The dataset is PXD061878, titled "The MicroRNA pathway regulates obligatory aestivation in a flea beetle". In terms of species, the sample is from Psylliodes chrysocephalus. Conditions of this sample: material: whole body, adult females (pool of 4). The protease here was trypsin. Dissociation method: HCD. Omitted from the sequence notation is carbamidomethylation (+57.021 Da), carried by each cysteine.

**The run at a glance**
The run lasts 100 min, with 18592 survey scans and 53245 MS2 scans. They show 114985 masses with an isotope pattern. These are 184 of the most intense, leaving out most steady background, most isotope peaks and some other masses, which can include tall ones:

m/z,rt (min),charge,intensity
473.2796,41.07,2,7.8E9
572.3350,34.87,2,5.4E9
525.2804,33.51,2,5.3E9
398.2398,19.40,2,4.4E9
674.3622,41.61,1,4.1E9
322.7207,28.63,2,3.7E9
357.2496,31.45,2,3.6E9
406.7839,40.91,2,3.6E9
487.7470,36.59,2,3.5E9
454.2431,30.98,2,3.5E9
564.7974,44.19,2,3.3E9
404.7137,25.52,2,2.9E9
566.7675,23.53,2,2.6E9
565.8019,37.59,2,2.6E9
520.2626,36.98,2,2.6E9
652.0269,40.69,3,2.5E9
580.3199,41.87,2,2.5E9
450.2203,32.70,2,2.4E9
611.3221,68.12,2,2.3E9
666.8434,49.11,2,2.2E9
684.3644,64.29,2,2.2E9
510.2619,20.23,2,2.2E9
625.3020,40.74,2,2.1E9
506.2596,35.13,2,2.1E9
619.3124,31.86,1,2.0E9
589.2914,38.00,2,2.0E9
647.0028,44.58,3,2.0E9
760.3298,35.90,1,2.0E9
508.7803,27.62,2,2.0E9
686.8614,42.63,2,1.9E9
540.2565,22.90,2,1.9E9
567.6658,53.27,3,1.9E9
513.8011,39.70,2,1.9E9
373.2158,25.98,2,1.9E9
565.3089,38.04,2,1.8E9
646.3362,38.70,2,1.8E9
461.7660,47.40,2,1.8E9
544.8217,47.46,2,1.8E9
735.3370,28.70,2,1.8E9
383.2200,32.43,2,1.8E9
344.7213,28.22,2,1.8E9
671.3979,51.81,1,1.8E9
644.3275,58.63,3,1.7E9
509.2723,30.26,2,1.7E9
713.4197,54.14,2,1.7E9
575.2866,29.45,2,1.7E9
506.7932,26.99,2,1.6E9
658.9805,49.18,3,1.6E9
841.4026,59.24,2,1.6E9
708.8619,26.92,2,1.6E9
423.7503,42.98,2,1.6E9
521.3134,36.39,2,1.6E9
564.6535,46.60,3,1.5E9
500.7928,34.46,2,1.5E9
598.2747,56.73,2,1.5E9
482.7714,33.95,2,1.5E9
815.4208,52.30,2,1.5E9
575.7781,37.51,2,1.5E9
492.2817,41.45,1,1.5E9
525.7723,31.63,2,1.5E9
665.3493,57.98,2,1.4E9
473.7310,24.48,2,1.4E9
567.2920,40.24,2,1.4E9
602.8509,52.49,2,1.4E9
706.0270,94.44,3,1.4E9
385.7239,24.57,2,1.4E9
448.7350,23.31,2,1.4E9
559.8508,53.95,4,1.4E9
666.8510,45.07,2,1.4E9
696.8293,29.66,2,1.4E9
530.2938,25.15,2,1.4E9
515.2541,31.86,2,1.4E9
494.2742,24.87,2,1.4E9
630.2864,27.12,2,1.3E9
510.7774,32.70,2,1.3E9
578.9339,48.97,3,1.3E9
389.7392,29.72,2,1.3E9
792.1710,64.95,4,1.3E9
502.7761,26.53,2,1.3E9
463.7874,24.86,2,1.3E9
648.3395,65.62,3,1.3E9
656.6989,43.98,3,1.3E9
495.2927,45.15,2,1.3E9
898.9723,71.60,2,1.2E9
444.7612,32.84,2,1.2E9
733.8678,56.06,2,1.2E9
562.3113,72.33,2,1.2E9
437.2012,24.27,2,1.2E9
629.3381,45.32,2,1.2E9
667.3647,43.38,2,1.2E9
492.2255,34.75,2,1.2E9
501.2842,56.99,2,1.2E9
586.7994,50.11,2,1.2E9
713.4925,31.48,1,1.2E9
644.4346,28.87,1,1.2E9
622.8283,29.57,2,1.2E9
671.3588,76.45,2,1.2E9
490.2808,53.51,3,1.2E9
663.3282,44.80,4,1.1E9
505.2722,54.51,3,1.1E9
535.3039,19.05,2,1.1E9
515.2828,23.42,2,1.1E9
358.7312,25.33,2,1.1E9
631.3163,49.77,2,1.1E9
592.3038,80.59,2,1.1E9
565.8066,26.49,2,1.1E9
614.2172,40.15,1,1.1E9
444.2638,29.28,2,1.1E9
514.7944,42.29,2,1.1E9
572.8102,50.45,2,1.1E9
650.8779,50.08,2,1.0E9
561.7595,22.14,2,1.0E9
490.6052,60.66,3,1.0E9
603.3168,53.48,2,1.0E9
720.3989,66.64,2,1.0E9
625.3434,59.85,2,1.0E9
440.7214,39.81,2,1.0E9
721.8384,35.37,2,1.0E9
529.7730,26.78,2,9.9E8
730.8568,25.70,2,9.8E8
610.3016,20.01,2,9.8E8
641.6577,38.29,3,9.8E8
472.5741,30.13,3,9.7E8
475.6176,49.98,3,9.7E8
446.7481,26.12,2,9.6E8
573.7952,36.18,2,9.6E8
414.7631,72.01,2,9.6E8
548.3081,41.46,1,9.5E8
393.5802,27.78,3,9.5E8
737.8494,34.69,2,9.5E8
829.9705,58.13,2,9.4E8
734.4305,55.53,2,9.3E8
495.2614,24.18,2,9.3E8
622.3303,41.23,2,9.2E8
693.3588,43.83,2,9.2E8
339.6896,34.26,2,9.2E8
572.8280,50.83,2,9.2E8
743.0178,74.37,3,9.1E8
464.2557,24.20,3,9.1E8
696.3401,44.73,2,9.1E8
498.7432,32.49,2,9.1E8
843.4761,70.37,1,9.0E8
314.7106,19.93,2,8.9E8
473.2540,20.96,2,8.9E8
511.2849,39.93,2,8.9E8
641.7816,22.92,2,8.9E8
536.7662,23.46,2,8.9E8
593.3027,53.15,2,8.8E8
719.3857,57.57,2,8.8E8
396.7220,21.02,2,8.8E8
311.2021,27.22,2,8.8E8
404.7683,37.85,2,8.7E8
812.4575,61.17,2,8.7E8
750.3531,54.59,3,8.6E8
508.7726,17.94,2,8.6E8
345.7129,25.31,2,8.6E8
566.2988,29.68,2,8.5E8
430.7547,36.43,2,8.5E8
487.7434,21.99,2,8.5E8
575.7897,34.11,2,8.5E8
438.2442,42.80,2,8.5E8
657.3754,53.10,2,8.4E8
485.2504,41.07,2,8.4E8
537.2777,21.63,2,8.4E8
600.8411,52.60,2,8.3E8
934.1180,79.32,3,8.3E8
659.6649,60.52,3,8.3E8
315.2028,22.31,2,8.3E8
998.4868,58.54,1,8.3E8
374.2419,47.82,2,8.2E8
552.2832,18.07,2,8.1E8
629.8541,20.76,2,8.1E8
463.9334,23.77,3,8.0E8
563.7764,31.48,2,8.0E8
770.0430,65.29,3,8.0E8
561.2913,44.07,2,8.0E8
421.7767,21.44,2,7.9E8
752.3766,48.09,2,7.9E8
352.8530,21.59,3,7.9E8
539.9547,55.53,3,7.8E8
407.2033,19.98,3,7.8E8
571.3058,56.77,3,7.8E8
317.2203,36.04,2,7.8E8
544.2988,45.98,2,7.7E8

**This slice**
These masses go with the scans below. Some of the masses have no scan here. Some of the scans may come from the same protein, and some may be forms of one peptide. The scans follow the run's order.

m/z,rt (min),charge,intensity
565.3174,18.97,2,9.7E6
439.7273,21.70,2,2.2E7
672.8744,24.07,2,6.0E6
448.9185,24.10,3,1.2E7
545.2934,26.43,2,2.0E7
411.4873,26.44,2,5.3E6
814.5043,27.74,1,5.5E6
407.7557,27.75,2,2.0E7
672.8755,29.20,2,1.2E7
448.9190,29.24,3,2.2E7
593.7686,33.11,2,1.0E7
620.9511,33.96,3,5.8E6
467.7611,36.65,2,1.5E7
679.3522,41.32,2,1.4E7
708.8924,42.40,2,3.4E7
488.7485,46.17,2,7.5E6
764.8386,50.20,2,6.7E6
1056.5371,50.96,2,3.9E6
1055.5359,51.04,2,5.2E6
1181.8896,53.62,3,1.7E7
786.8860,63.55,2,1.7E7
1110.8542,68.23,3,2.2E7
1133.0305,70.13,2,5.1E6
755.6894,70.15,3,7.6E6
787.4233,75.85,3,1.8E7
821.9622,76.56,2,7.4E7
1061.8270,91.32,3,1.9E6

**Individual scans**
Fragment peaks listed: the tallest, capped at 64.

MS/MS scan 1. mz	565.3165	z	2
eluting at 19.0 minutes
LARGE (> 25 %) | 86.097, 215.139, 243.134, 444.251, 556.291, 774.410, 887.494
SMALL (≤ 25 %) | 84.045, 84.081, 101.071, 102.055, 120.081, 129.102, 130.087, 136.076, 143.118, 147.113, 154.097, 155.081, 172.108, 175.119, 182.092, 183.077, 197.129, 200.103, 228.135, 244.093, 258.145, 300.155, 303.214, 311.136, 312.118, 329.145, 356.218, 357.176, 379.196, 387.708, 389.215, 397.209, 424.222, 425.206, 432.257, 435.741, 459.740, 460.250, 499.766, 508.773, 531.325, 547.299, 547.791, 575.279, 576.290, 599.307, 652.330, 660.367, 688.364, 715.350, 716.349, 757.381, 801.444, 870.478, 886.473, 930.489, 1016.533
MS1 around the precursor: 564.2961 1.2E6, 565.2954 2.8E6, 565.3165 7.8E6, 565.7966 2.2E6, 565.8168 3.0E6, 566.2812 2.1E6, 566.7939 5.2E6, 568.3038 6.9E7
Likeliest peptide: LEINEVEKR
How sure: 0.99
Assignments:
84.045: Imm-E-H2O
84.081: Imm-K-NH3
86.097: Imm-L/I
102.055: Imm-E
175.119: y1
215.139: a2
228.135: int IN
243.134: b2
244.093: int NE
258.145: int EK
303.214: y2
356.218: b3
357.176: int EIN
379.196: y6-NH3²⁺
387.708: y6²⁺
432.257: y3
435.741: y7-NH3²⁺
444.251: y7²⁺
499.766: y8-H2O²⁺
508.773: y8²⁺
531.325: y4
599.307: b5
660.367: y5
757.381: y6-NH3
774.410: y6
887.494: y7
1016.533: y8
Likely also present: QAEILDANQK (2+), giving y1 147.113, b2 200.103, b3 329.145, y3 389.215, y4 460.250, y5 575.279, y6 688.364, y7 801.444, y8 930.489

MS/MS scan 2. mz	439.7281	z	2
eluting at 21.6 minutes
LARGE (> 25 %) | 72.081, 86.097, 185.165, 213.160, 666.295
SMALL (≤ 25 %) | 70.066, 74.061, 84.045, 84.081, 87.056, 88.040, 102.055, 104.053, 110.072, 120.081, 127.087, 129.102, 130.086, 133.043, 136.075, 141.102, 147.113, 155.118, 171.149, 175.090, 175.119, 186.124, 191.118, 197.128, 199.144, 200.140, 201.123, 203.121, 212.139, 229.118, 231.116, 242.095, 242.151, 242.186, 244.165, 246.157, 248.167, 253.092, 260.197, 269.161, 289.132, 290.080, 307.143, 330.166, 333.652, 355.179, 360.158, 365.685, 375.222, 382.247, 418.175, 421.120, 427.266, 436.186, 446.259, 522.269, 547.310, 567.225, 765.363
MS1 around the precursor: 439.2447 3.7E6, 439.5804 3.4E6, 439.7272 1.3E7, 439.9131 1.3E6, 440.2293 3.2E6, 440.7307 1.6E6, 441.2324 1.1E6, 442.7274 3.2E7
Likeliest peptide: LVVMECK
How sure: 0.99
Assignments:
72.081: Imm-V
84.045: Imm-E-H2O
84.081: Imm-K-NH3
86.097: Imm-L/I
102.055: Imm-E
104.053: Imm-M
129.102: y1-H2O
130.086: y1-NH3
133.043: Imm-C(cam)
147.113: y1
171.149: int VV-CO
185.165: a2
199.144: int VV
203.121: int VM-CO
213.160: b2
231.116: int VM
289.132: y2-H2O
290.080: int EC
307.143: y2
333.652: y5²⁺
360.158: int VME
418.175: y3-H2O
421.120: int MEC
436.186: y3
567.225: y4
666.295: y5
765.363: y6

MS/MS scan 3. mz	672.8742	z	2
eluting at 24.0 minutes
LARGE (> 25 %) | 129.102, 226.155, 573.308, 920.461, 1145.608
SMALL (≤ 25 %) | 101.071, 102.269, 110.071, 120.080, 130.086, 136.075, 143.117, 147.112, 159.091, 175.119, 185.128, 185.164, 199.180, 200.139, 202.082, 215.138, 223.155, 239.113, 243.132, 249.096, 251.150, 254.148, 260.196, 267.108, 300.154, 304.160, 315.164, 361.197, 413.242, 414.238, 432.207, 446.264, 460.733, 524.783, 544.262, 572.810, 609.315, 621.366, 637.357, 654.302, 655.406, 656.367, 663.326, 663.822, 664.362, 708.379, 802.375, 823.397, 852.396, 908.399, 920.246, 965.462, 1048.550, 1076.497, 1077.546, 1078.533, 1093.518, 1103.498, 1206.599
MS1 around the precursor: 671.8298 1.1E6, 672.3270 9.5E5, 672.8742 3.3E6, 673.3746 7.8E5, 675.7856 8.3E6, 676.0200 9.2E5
Likeliest peptide: AKPKPDVTWFR
How sure: 0.99
Assignments:
120.080: Imm-F
159.091: Imm-W
175.119: y1
200.139: b2
226.155: int KP
460.733: y7²⁺
524.783: y8²⁺
573.308: y9²⁺
609.315: y4
637.357: b6
664.362: precursor-NH3²⁺
708.379: y5
823.397: y6
920.461: y7
1048.550: y8
1145.608: y9

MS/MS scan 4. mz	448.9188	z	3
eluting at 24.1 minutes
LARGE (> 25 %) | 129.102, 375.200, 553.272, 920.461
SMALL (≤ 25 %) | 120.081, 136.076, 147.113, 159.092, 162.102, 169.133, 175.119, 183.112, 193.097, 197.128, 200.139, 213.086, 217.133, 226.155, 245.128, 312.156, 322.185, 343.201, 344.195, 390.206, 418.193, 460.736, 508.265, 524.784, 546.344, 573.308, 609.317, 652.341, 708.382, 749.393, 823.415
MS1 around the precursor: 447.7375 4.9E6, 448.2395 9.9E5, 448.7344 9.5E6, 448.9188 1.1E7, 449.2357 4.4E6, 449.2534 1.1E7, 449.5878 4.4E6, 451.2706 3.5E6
The same neutral mass as scan 3, in a different charge state and at about the same time. The peaks in common include scan 3's y1, y4, y5, y6, y7, y7²⁺, y8²⁺ and y9²⁺.
Likeliest peptide: AKPKPDVTWFR
How sure: 0.99
Assignments:
120.081: Imm-F
159.092: Imm-W
175.119: y1
183.112: b2-NH3
200.139: b2
312.156: int PDV
322.185: y2
460.736: y7²⁺
508.265: y3
524.784: y8²⁺
573.308: y9²⁺
609.317: y4
708.382: y5
823.415: y6
920.461: y7
Likely also present: FPVYTNR (2+), giving b2 245.128, b3 344.195, y3 390.206, y4 553.272, y5 652.341, y6 749.393

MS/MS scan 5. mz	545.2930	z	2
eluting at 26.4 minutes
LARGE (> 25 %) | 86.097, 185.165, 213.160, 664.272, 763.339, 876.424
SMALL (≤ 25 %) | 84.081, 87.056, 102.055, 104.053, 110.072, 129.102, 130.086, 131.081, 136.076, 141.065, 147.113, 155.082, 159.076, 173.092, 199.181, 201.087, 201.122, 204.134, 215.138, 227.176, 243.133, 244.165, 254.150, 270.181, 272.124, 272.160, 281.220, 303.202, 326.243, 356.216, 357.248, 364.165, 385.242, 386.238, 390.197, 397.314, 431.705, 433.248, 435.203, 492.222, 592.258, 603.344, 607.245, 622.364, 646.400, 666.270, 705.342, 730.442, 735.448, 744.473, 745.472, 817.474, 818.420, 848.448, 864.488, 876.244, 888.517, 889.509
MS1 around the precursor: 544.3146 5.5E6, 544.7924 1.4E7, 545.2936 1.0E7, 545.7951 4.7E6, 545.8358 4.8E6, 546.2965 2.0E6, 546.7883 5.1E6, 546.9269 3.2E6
Likeliest peptide: ASLIISDEGGK
How sure: 0.95
Assignments:
84.081: Imm-K-NH3
86.097: Imm-L/I
102.055: Imm-E
129.102: y1-H2O
130.086: y1-NH3
131.081: a2
141.065: b2-H2O
147.113: y1
159.076: b2
204.134: y2
244.165: a3
254.150: b3-H2O
272.160: b3
357.248: a4
385.242: b4
390.197: y4
592.258: y6
705.342: y7
818.420: y8

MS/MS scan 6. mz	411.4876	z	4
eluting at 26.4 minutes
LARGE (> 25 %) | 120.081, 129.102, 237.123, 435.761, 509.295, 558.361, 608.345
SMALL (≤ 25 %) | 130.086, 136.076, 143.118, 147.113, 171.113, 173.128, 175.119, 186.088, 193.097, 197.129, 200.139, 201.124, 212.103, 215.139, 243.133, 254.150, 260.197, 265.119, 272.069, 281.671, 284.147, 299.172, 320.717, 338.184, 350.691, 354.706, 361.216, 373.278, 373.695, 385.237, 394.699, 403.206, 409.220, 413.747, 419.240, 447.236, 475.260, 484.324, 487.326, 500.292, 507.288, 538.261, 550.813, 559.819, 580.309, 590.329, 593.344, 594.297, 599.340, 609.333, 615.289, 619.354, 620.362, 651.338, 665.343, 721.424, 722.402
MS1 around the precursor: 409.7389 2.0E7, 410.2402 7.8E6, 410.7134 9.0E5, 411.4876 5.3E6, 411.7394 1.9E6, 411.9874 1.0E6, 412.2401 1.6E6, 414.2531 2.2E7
Likeliest peptide: EGIKPTFTERPVIR
How sure: 0.99
Assignments:
120.081: Imm-F
175.119: y1
254.150: b5-H2O²⁺
320.717: y5²⁺
385.237: y6²⁺
435.761: y7²⁺
484.324: y4
500.292: y8-H2O²⁺
507.288: b5-H2O
509.295: y8²⁺
550.813: y9-H2O²⁺
559.819: y9²⁺
580.309: b10²⁺
599.340: y10-H2O²⁺
608.345: y10²⁺

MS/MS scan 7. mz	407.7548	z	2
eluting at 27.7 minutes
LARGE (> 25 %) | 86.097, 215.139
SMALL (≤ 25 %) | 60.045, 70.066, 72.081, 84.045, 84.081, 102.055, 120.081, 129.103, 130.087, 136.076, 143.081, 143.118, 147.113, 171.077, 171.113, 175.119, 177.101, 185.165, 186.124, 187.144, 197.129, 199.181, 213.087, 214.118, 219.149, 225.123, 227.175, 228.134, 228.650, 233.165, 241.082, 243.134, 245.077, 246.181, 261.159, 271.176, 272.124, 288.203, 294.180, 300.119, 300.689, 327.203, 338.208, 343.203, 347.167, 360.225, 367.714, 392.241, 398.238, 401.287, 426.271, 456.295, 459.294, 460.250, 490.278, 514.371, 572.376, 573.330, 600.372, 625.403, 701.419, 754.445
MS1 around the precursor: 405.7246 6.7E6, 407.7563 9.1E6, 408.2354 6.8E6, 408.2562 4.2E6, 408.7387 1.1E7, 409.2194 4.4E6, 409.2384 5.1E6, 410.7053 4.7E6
Likeliest peptide: LEIVNVK
How sure: 0.99
Assignments:
72.081: Imm-V
84.045: Imm-E-H2O
84.081: Imm-K-NH3
86.097: Imm-L/I
102.055: Imm-E
129.103: y1-H2O
130.087: y1-NH3
147.113: y1
186.124: int VN-CO
214.118: int VN
215.139: a2
225.123: b2-H2O
243.134: b2
246.181: y2
327.203: int IVN
338.208: b3-H2O
360.225: y3
426.271: int IVNV
459.294: y4
572.376: y5
701.419: y6

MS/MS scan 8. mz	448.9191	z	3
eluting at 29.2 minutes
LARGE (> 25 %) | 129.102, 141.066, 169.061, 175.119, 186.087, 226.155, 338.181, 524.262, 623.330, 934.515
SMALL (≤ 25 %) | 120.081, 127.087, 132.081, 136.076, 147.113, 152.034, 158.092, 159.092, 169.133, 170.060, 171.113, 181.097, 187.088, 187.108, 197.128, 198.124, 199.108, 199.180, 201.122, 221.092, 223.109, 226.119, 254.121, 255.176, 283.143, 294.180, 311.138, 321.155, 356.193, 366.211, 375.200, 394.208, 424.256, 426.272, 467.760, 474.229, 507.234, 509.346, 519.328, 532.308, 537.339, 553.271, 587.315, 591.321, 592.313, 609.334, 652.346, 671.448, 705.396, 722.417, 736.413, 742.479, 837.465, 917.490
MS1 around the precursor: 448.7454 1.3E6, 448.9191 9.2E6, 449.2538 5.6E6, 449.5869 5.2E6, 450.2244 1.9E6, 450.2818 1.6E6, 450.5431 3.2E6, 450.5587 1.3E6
Likeliest peptide: ANPKPTIVWYR
How sure: 0.99
Assignments:
136.076: Imm-Y
158.092: a2
159.092: Imm-W
169.061: b2-NH3
171.113: int PT-CO
175.119: y1
181.097: int PT-H2O
186.087: b2
199.108: int PT
226.155: int PK
254.121: y3-NH3²⁺
283.143: b3
321.155: y2-NH3
338.181: y2
394.208: b4-NH3
424.256: int PKPT
467.760: y7²⁺
507.234: y3-NH3
524.262: y3
537.339: int PKPTI
591.321: b6-H2O
592.313: b6-NH3
609.334: b6
623.330: y4
705.396: b7-NH3
722.417: b7
736.413: y5
837.465: y6
917.490: y7-NH3
934.515: y7

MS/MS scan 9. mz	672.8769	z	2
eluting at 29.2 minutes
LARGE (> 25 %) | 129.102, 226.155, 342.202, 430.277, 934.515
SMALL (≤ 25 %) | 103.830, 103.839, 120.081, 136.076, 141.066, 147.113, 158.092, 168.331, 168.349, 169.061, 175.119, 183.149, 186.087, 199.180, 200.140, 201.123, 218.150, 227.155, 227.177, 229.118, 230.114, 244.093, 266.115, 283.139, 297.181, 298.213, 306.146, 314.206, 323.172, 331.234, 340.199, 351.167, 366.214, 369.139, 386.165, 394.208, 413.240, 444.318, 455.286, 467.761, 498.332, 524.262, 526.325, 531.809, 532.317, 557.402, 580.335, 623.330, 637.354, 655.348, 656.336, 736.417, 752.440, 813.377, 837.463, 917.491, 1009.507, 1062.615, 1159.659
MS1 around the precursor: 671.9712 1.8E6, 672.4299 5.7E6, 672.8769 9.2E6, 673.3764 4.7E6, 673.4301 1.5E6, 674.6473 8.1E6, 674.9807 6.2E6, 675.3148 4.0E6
The same neutral mass as scan 8, at another charge and at about the same time. The peaks in common include that scan's b3, y1, y3, y4, y5, y6, y7 and y7²⁺.
Likeliest peptide: ANPKPTIVWYR
How sure: 0.99
Assignments:
136.076: Imm-Y
158.092: a2
169.061: b2-NH3
175.119: y1
186.087: b2
266.115: b3-NH3
283.139: b3
314.206: int TIV
340.199: int NPK
394.208: b4-NH3
467.761: y7²⁺
524.262: y3
531.809: y8²⁺
580.335: y9²⁺
623.330: y4
637.354: y10²⁺
736.417: y5
837.463: y6
917.491: y7-NH3
934.515: y7
1062.615: y8
1159.659: y9

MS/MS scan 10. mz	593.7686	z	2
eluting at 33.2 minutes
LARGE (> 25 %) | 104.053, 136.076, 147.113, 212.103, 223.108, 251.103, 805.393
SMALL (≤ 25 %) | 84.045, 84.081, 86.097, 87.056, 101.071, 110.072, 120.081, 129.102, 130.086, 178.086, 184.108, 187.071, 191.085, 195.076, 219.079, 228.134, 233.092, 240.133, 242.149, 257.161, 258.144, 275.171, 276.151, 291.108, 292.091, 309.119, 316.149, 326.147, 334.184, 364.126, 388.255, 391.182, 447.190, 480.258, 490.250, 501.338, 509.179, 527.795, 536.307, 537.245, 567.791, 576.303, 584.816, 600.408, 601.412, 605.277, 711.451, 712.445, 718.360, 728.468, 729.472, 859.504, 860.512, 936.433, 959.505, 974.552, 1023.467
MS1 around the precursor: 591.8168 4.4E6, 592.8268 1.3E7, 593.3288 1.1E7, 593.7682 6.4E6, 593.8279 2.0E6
Likeliest peptide: YSMSLDVDEK
How sure: 0.99
Assignments:
84.045: Imm-E-H2O
84.081: Imm-K-NH3
86.097: Imm-L/I
104.053: Imm-M
129.102: y1-H2O
130.086: y1-NH3
136.076: Imm-Y
147.113: y1
191.085: int SM-CO
219.079: int SM
223.108: a2
233.092: b2-H2O
251.103: b2
258.144: y2-H2O
316.149: int SLD
391.182: y3
447.190: int MSLD
490.250: y4
605.277: y5
718.360: y6
805.393: y7
936.433: y8
1023.467: y9
Likely also present: NPNMQVLLQK (2+), giving b2 212.103, y2 275.171, b3 326.147, y3 388.255, y4 501.338, y5 600.408, y6 728.468, y7 859.504

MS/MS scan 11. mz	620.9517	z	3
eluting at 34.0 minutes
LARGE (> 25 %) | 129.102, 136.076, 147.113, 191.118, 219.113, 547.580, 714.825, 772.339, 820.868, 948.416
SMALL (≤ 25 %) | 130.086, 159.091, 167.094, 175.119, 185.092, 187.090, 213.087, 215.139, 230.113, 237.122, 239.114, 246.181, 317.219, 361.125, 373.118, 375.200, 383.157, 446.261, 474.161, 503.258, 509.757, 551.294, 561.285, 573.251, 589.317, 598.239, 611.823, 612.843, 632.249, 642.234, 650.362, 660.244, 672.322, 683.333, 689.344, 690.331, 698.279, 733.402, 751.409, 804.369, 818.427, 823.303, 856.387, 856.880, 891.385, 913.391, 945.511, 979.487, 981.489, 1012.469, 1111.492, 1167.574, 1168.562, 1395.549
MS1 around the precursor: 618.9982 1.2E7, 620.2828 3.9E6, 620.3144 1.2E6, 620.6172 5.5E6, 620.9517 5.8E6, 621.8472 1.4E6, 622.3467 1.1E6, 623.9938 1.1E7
Likeliest peptide: FAPDCTWYKEDEAVK isolated at M+2
How sure: 0.99
Assignments:
129.102: y1-H2O
130.086: y1-NH3
136.076: Imm-Y
147.113: y1
159.091: Imm-W
185.092: int PD-CO
191.118: a2
213.087: int PD
219.113: b2
246.181: y2
317.219: y3
373.118: int PDC
446.261: y4
547.580: y13³⁺
561.285: y5
660.244: int PDCTW
672.322: y6-H2O
690.331: y6
714.825: y11²⁺
772.339: y12²⁺
818.427: y7
820.868: y13²⁺
823.303: int PDCTWY
856.387: y14²⁺
981.489: y8
1167.574: y9

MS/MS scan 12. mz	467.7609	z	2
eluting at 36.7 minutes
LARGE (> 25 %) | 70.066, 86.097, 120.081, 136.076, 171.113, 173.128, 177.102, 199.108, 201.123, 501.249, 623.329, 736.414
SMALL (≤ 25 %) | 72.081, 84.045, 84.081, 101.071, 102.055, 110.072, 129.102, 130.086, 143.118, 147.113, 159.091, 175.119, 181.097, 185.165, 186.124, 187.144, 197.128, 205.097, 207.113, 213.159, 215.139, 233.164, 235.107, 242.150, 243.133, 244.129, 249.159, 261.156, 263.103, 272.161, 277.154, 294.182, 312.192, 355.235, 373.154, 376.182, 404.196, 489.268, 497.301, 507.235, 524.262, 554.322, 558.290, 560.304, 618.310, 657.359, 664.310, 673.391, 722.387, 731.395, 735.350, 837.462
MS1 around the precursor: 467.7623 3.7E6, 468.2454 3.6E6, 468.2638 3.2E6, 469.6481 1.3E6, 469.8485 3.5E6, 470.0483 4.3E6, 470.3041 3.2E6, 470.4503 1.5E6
Compared with scan 8, this peptide measures about 410.23 Da lighter. Shared peaks include scan 8's y1, y3, y4, y5 and y6. Shifted by that mass: that scan's b6 to 199.108 (b2 here), b7 to 312.192 (b3 here).
Likeliest peptide: PTIVWYR
How sure: 0.98
Assignments:
70.066: Imm-P
72.081: Imm-V
86.097: Imm-L/I
136.076: Imm-Y
159.091: Imm-W
171.113: a2
175.119: y1
181.097: b2-H2O
185.165: int IV-CO
187.144: int TI-CO
197.128: int TI-H2O
199.108: b2
213.159: int IV
215.139: int TI
294.182: b3-H2O
312.192: b3
507.235: y3-NH3
524.262: y3
623.329: y4
736.414: y5
837.462: y6

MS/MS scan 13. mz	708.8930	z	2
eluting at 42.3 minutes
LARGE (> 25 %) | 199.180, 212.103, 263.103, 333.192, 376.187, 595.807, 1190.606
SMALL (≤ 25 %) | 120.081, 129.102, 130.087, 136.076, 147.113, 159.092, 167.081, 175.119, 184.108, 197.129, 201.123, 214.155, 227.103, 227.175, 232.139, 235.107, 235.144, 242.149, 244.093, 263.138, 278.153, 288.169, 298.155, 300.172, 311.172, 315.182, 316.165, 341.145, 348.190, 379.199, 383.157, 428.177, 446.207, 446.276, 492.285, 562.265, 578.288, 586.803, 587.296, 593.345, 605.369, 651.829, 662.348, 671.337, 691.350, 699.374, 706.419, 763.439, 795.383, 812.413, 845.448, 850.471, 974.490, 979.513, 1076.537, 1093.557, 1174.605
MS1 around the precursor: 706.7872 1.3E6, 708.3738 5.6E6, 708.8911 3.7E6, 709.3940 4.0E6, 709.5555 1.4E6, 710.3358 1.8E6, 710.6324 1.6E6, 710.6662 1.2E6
Likeliest peptide: IIPNESGTLITMK
How sure: 0.99
Assignments:
129.102: y1-H2O
130.087: y1-NH3
147.113: y1
184.108: int PN-CO
199.180: a2
212.103: int PN
227.175: b2
244.093: int NE
278.153: y2
341.145: int PNE
379.199: y3
428.177: int PNES
492.285: y4
586.803: y11-H2O²⁺
587.296: y11-NH3²⁺
595.807: y11²⁺
605.369: y5
706.419: y6
763.439: y7
795.383: b8-NH3
812.413: b8
850.471: y8
979.513: y9
1076.537: y10-NH3
1093.557: y10
1190.606: y11

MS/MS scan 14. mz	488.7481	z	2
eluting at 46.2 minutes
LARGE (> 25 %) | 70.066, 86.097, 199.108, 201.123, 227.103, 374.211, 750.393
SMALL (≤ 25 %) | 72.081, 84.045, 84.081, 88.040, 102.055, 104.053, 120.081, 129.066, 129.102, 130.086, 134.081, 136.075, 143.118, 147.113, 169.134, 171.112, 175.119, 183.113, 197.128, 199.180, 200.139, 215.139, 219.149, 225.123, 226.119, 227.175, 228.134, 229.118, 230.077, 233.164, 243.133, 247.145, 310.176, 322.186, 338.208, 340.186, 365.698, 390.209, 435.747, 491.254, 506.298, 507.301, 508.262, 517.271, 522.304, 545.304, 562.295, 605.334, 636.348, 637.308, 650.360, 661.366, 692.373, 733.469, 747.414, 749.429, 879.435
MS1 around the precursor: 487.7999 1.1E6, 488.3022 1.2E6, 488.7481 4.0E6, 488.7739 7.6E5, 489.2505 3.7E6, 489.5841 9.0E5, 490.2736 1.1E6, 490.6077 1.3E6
Likeliest peptide: PEIEWFR
How sure: 0.99
Assignments:
70.066: Imm-P
84.045: Imm-E-H2O
86.097: Imm-L/I
102.055: Imm-E
120.081: Imm-F
175.119: y1
199.108: a2
215.139: int EI-CO
225.123: int EI-H2O
227.103: b2
243.133: int EI
322.186: y2
340.186: b3
508.262: y3
637.308: y4
750.393: y5
879.435: y6

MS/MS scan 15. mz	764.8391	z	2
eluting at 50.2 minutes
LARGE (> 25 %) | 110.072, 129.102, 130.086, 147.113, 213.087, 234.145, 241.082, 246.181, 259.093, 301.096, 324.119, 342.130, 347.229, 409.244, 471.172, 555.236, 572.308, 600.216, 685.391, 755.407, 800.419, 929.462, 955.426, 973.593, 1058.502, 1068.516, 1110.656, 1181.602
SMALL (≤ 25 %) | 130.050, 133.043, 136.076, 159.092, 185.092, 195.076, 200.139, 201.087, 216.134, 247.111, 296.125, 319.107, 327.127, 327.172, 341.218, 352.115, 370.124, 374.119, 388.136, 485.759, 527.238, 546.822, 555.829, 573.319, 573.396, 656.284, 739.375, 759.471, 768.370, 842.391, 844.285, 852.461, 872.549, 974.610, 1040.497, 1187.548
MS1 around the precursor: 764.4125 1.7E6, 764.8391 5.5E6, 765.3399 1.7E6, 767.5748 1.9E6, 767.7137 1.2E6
Likeliest peptide: (pyro)-QTEEEEDIYYVK
How sure: 0.99
Assignments:
129.102: y1-H2O
130.086: y1-NH3
136.076: Imm-Y
147.113: y1
185.092: a2
195.076: b2-H2O
213.087: b2
241.082: int EE-H2O
246.181: y2
259.093: int EE
324.119: b3-H2O
342.130: b3
370.124: int EEE-H2O
374.119: int EED
388.136: int EEE
409.244: y3
471.172: b4
572.308: y4
600.216: b5
685.391: y5
800.419: y6
844.285: b7
929.462: y7
1040.497: y8-H2O
1058.502: y8
1187.548: y9
Likely also present: ASCVHTLADLLISK (2+), giving y2 234.145, b3 319.107, y3 347.229, b5 555.236, y5 573.396, b6 656.284, y8 872.549, b9 955.426, y9 973.593, b10 1068.516, y10 1110.656, b11 1181.602

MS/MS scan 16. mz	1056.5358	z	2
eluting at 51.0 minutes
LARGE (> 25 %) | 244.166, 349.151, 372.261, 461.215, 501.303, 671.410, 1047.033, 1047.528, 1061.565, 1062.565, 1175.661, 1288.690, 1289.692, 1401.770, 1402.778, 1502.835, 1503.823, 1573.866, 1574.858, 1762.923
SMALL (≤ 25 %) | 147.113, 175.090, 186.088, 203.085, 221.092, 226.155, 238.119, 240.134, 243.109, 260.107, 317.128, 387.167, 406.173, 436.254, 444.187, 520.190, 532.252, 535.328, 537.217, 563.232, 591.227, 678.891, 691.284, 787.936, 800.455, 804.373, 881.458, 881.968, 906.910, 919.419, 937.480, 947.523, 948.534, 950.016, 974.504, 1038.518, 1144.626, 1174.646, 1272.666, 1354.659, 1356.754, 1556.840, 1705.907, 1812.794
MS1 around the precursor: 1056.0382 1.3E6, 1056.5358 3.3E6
Likeliest peptide: YGQGMATINLNFEGIEKPK isolated at M+2
How sure: 0.70
Other contenders: YGQGMATIN(deam)LNFEGIEKPK isolated at M+1, 0.30
Assignments for the leading candidate:
147.113: y1
186.088: int GQ
203.085: b2-H2O
221.092: b2
226.155: y2-H2O
243.109: int GQG
244.166: y2
260.107: int GMA
317.128: int QGM
349.151: b3
372.261: y3
406.173: b4
501.303: y4
520.190: b5-NH3
537.217: b5
591.227: b6-NH3
671.410: y6
691.284: b7-H2O
800.455: y7
804.373: b8-H2O
881.458: y16²⁺
947.523: y8
948.534: y8 isotope
1047.033: precursor-NH3²⁺
1047.528: precursor-NH3²⁺ isotope
1061.565: y9
1062.565: y9 isotope
1174.646: y10
1288.690: y11
1289.692: y11 isotope
1401.770: y12
1402.778: y12 isotope
1502.835: y13
1556.840: y14-NH3
1573.866: y14
1574.858: y14 isotope

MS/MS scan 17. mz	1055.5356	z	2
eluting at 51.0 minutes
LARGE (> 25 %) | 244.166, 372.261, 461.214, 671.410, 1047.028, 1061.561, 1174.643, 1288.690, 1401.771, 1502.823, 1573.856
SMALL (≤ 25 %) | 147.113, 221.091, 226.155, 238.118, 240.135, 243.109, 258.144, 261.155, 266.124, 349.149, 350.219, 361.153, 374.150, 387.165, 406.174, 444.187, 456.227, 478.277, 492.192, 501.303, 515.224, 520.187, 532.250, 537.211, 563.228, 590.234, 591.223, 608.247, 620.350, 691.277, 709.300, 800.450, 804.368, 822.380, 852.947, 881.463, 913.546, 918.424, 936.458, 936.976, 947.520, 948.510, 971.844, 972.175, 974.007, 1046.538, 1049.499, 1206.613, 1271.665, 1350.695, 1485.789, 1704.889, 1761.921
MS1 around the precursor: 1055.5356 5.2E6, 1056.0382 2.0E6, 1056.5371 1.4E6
Likeliest peptide: YGQGMATINLNFEGIEKPK
How sure: 0.99
Assignments:
147.113: y1
221.091: b2
226.155: y2-H2O
240.135: int EK-H2O
243.109: int GQG
244.166: y2
258.144: int EK
349.149: b3
361.153: int GMAT
372.261: y3
374.150: int GQGM
406.174: b4
501.303: y4
520.187: b5-NH3
537.211: b5
590.234: b6-H2O
591.223: b6-NH3
608.247: b6
671.410: y6
691.277: b7-H2O
709.300: b7
800.450: y7
804.368: b8-H2O
822.380: b8
852.947: y15²⁺
881.463: y16²⁺
918.424: b9-H2O
936.976: y17-NH3²⁺
947.520: y8
974.007: y18²⁺
1046.538: precursor-H2O²⁺
1047.028: precursor-NH3²⁺
1049.499: b10
1061.561: y9
1174.643: y10
1271.665: y11-NH3
1288.690: y11
1401.771: y12
1485.789: y13-NH3
1502.823: y13
1573.856: y14
1704.889: y15
1761.921: y16

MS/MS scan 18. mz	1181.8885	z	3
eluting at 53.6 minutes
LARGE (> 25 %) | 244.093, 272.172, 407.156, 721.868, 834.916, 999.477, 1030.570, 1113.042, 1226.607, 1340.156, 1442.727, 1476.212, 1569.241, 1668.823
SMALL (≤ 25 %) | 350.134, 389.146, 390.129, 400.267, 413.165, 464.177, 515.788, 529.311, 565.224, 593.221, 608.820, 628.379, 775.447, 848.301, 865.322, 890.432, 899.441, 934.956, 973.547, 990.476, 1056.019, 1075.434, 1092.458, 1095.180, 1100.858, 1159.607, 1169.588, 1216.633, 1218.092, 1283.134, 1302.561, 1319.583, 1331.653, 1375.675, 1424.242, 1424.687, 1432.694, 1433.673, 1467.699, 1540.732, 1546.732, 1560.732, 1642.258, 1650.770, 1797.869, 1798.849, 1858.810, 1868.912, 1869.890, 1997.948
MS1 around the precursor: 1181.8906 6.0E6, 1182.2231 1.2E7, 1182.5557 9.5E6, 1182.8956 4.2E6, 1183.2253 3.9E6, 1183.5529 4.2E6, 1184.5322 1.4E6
Likeliest peptide: NEYGESNANLNLNIEAEPEPEGEGPTFVEKPR
How sure: 0.99
Assignments:
244.093: b2
272.172: y2
350.134: int EYG
389.146: b3-H2O
390.129: b3-NH3
400.267: y3
407.156: b3
413.165: int EPEG
464.177: b4
515.788: y9²⁺
529.311: y4
565.224: a5
593.221: b5
608.820: y11²⁺
628.379: y5
721.868: y13²⁺
775.447: y6
834.916: y15²⁺
848.301: b8-NH3
890.432: y16-H2O²⁺
899.441: y16²⁺
934.956: y17²⁺
973.547: y8
990.476: y18-H2O²⁺
999.477: y18²⁺
1030.570: y9
1056.019: y19²⁺
1075.434: b10-NH3
1092.458: b10
1100.858: y30³⁺
1113.042: y20²⁺
1159.607: y10
1169.588: y21²⁺
1216.633: y11
1218.092: y22-NH3²⁺
1226.607: y22²⁺
1283.134: y23²⁺
1302.561: b12-NH3
1319.583: b12
1331.653: y24-NH3²⁺
1340.156: y24²⁺
1375.675: y25²⁺
1432.694: y26²⁺
1442.727: y13
1467.699: y27-NH3²⁺
1476.212: y27²⁺
1540.732: y28²⁺
1560.732: y29-NH3²⁺
1569.241: y29²⁺
1642.258: y30-NH3²⁺
1668.823: y15
1797.869: y16
1858.810: b17-NH3
1868.912: y17
1997.948: y18

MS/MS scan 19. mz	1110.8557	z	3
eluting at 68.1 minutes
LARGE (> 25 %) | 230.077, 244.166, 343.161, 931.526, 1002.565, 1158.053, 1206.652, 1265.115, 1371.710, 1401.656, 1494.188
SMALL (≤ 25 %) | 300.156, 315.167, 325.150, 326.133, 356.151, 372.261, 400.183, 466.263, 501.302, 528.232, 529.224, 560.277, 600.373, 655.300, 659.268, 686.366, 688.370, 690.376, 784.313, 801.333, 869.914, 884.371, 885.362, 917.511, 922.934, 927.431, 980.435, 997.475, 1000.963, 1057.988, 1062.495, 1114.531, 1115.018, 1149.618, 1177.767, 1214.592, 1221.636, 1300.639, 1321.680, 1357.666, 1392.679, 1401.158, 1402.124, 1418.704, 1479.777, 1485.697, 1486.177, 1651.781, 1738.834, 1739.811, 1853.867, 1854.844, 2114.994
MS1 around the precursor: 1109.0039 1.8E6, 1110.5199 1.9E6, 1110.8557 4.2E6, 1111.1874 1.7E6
Likeliest peptide: NDLGESNATISLNFDSGDSADGFAPSFVEKPK isolated at M+1
How sure: 0.99
Assignments:
230.077: b2
244.166: y2
300.156: int LGE
315.167: a3
325.150: b3-H2O
326.133: b3-NH3
343.161: b3
372.261: y3
400.183: b4
466.263: y8²⁺
501.302: y4
529.224: b5
600.373: y5
688.370: int PSFVEK
784.313: b8-NH3
801.333: b8
869.914: y17²⁺
884.371: b9-H2O
885.362: b9-NH3
927.431: y18²⁺
931.526: y8
997.475: b10-H2O
1000.963: y19²⁺
1002.565: y9
1057.988: y20²⁺
1114.531: y21²⁺
1149.618: y10
1158.053: y22²⁺
1206.652: y11
1214.592: y23²⁺
1265.115: y24²⁺
1300.639: y25²⁺
1321.680: y12
1357.666: y26²⁺
1392.679: y27-NH3²⁺
1401.158: y27²⁺
1401.656: y27²⁺ isotope
1485.697: y29-NH3²⁺
1494.188: y29²⁺
1651.781: y16
1738.834: y17
1853.867: y18
2114.994: y20

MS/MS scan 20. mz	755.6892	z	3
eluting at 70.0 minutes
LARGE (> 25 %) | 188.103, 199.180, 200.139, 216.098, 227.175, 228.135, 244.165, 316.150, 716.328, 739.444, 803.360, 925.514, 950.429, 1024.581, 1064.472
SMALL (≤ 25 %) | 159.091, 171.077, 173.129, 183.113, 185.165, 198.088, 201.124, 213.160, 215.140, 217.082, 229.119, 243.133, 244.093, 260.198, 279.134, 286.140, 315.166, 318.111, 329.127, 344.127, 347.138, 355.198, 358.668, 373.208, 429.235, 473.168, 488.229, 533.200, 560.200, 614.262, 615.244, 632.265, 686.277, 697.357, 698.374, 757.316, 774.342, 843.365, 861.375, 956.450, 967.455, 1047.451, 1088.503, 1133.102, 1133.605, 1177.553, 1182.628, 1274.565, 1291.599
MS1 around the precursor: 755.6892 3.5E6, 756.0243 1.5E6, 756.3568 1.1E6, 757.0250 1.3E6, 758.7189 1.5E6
Likeliest peptide: NTMGEVAASINLNFSPMDEPK
How sure: 0.99
Assignments:
173.129: int SI-CO
183.113: int SI-H2O
188.103: a2
198.088: b2-H2O
200.139: int IN-CO
201.124: int SI
216.098: b2
228.135: int IN
229.119: int EV
244.165: y2
286.140: int GEV
315.166: int SIN
318.111: int MGE
329.127: b3-H2O
344.127: int PMD
347.138: b3
355.198: y3-H2O
358.668: y6²⁺
373.208: y3
473.168: int PMDE
533.200: b5
614.262: b6-H2O
615.244: b6-NH3
632.265: b6
686.277: b7-NH3
716.328: y6
757.316: b8-NH3
774.342: b8
803.360: y7
843.365: b9-H2O
861.375: b9
950.429: y8
956.450: b10-H2O
1047.451: y9-NH3
1064.472: y9
1088.503: b11
1177.553: y10
1274.565: y11-NH3
1291.599: y11

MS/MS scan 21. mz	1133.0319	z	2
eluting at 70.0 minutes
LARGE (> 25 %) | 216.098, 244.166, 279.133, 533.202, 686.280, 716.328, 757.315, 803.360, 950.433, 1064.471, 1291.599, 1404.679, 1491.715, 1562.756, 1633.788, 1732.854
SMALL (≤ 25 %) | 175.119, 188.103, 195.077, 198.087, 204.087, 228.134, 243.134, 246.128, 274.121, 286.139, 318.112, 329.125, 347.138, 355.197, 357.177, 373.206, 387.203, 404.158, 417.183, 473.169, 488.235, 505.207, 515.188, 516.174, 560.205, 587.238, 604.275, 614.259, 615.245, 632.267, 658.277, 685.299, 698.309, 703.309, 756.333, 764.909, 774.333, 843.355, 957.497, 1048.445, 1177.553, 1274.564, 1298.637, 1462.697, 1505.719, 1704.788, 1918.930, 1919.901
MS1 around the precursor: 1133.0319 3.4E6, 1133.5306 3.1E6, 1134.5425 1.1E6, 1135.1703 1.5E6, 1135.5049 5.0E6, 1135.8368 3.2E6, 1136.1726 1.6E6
Same neutral mass as scan 20, in a different charge state and at about the same time. Recurring here: scan 20's y2, y3, y6, y7, y8, y9, y10 and y11.
Likeliest peptide: NTMGEVAASINLNFSPMDEPK
How sure: 0.99
Assignments:
188.103: a2
198.087: b2-H2O
216.098: b2
228.134: int IN
244.166: y2
286.139: int GEV
318.112: int MGE
329.125: b3-H2O
347.138: b3
355.197: y3-H2O
357.177: int GEVA
373.206: y3
404.158: b4
417.183: int MGEV
473.169: int PMDE
488.235: y4
505.207: a5
515.188: b5-H2O
516.174: b5-NH3
533.202: b5
604.275: a6
614.259: b6-H2O
615.245: b6-NH3
632.267: b6
685.299: b7-H2O
686.280: b7-NH3
703.309: b7
716.328: y6
756.333: b8-H2O
757.315: b8-NH3
803.360: y7
950.433: y8
1064.471: y9
1177.553: y10
1274.564: y11-NH3
1291.599: y11
1404.679: y12
1462.697: b14
1491.715: y13
1562.756: y14
1633.788: y15
1732.854: y16
1918.930: y18

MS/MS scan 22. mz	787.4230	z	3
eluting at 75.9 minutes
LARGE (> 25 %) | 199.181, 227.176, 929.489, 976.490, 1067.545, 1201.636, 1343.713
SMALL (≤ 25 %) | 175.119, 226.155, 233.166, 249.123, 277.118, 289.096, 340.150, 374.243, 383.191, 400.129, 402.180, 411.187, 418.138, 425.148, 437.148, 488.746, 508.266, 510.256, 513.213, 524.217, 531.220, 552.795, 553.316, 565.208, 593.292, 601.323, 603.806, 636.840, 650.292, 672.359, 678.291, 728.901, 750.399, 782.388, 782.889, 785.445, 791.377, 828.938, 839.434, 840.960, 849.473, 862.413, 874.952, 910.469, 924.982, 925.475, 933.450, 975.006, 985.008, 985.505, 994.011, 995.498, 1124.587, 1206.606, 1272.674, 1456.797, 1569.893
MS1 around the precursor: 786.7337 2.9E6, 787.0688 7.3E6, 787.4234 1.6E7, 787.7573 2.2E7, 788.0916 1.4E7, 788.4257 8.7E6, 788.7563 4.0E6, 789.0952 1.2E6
Against scan 14, this peptide measures about 1383.77 Da heavier. Recurring here: that scan's y1, y3 and y5.
Likeliest peptide: LIFECQLLAAPKPEIEWFR
How sure: 0.99
Assignments:
175.119: y1
199.181: a2
226.155: int PK
227.176: b2
249.123: int FE-CO
277.118: int FE
289.096: int CQ
374.243: b3
400.129: int ECQ-H2O
402.180: int CQL
418.138: int ECQ
437.148: int FEC
488.746: y7²⁺
508.266: y3
531.220: int ECQL
552.795: y8²⁺
565.208: int FECQ
601.323: y9²⁺
636.840: y10²⁺
672.359: y11²⁺
728.901: y12²⁺
750.399: y5
785.445: y13²⁺
791.377: b6
840.960: y14-NH3²⁺
849.473: y14²⁺
862.413: y6-NH3
929.489: y15²⁺
976.490: y7
985.008: y16-H2O²⁺
985.505: y16-NH3²⁺
994.011: y16²⁺
1067.545: y17²⁺
1201.636: y9
1272.674: y10
1343.713: y11
1456.797: y12
1569.893: y13

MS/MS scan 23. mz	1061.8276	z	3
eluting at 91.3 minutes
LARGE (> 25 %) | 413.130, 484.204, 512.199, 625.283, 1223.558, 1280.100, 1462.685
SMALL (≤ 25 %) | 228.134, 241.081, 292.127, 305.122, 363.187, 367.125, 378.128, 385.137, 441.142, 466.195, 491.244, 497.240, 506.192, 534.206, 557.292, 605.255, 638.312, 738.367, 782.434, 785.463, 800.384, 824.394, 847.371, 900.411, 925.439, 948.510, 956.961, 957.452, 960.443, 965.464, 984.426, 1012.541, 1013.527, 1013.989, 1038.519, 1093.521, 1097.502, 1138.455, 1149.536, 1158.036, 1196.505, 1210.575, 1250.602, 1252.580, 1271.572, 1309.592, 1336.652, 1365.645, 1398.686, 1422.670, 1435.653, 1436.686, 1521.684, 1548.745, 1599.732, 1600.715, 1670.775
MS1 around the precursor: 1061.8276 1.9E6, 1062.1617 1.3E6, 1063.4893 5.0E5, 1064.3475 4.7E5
Likeliest peptide: (pyro)-QEGDVLIMECLLEAHPDPDITWFQSEK
How sure: 0.99
Assignments:
241.081: b2
363.187: y3
385.137: a4
413.130: b4
484.204: a5
491.244: y4
512.199: b5
534.206: int IMEC
625.283: b6
638.312: y5
738.367: b7
800.384: y13²⁺
824.394: y6
900.411: y15²⁺
925.439: y7
956.961: y16²⁺
1038.519: y8
1093.521: y18²⁺
1149.536: y19-NH3²⁺
1158.036: y19²⁺
1223.558: y20²⁺
1250.602: y10
1271.572: b11
1280.100: y21²⁺
1336.652: y22²⁺
1365.645: y11
1462.685: y12
1599.732: y13
1670.775: y14

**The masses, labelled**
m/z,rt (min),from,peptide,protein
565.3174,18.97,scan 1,LEINEVEKR,non-specific serine/threonine protein kinase (A0A9P0CR31)
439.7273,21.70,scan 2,LVVMECK,non-specific serine/threonine protein kinase (A0A9P0CR31)
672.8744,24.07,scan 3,AKPKPDVTWFR,non-specific serine/threonine protein kinase (A0A9P0CR31)
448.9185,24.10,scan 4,AKPKPDVTWFR,non-specific serine/threonine protein kinase (A0A9P0CR31)
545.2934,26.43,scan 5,ASLIISDEGGK,a variant or close relative of non-specific serine/threonine protein kinase (A0A9P0CR31)
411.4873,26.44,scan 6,EGIKPTFTERPVIR,non-specific serine/threonine protein kinase (A0A9P0CR31)
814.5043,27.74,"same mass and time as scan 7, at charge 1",LEIVNVK,non-specific serine/threonine protein kinase (A0A9P0CR31)
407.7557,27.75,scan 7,LEIVNVK,non-specific serine/threonine protein kinase (A0A9P0CR31)
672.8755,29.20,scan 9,ANPKPTIVWYR,non-specific serine/threonine protein kinase (A0A9P0CR31)
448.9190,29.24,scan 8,ANPKPTIVWYR,non-specific serine/threonine protein kinase (A0A9P0CR31)
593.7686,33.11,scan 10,YSMSLDVDEK,non-specific serine/threonine protein kinase (A0A9P0CR31)
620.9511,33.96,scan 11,FAPDCTWYKEDEAVK isolated at M+2,non-specific serine/threonine protein kinase (A0A9P0CR31)
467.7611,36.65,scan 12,PTIVWYR,non-specific serine/threonine protein kinase (A0A9P0CR31)
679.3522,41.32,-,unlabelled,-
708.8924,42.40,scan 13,IIPNESGTLITMK,non-specific serine/threonine protein kinase (A0A9P0CR31)
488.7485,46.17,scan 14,PEIEWFR,non-specific serine/threonine protein kinase (A0A9P0CR31)
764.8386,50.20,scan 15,(pyro)-QTEEEEDIYYVK,non-specific serine/threonine protein kinase (A0A9P0CR31)
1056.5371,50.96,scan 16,YGQGMATINLNFEGIEKPK isolated at M+2 (uncertain),non-specific serine/threonine protein kinase (A0A9P0CR31)
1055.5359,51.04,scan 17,YGQGMATINLNFEGIEKPK,non-specific serine/threonine protein kinase (A0A9P0CR31)
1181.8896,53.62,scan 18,NEYGESNANLNLNIEAEPEPEGEGPTFVEKPR,non-specific serine/threonine protein kinase (A0A9P0CR31)
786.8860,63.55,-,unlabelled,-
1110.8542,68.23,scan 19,NDLGESNATISLNFDSGDSADGFAPSFVEKPK isolated at M+1,a variant or close relative of non-specific serine/threonine protein kinase (A0A9P0CR31)
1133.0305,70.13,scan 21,NTMGEVAASINLNFSPMDEPK,non-specific serine/threonine protein kinase (A0A9P0CR31)
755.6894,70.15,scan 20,NTMGEVAASINLNFSPMDEPK,non-specific serine/threonine protein kinase (A0A9P0CR31)
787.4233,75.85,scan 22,LIFECQLLAAPKPEIEWFR,non-specific serine/threonine protein kinase (A0A9P0CR31)
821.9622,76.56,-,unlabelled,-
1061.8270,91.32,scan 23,(pyro)-QEGDVLIMECLLEAHPDPDITWFQSEK,non-specific serine/threonine protein kinase (A0A9P0CR31)

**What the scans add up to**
- Scans 1, 2, 3, 4, 5, 6, 7, 8, 9, 10, 11, 12, 13, 14, 15, 16, 17, 18, 19, 20, 21, 22 and 23: 19 peptides of non-specific serine/threonine protein kinase (PSYICH_LOCUS4557, A0A9P0CR31) or of its close relatives.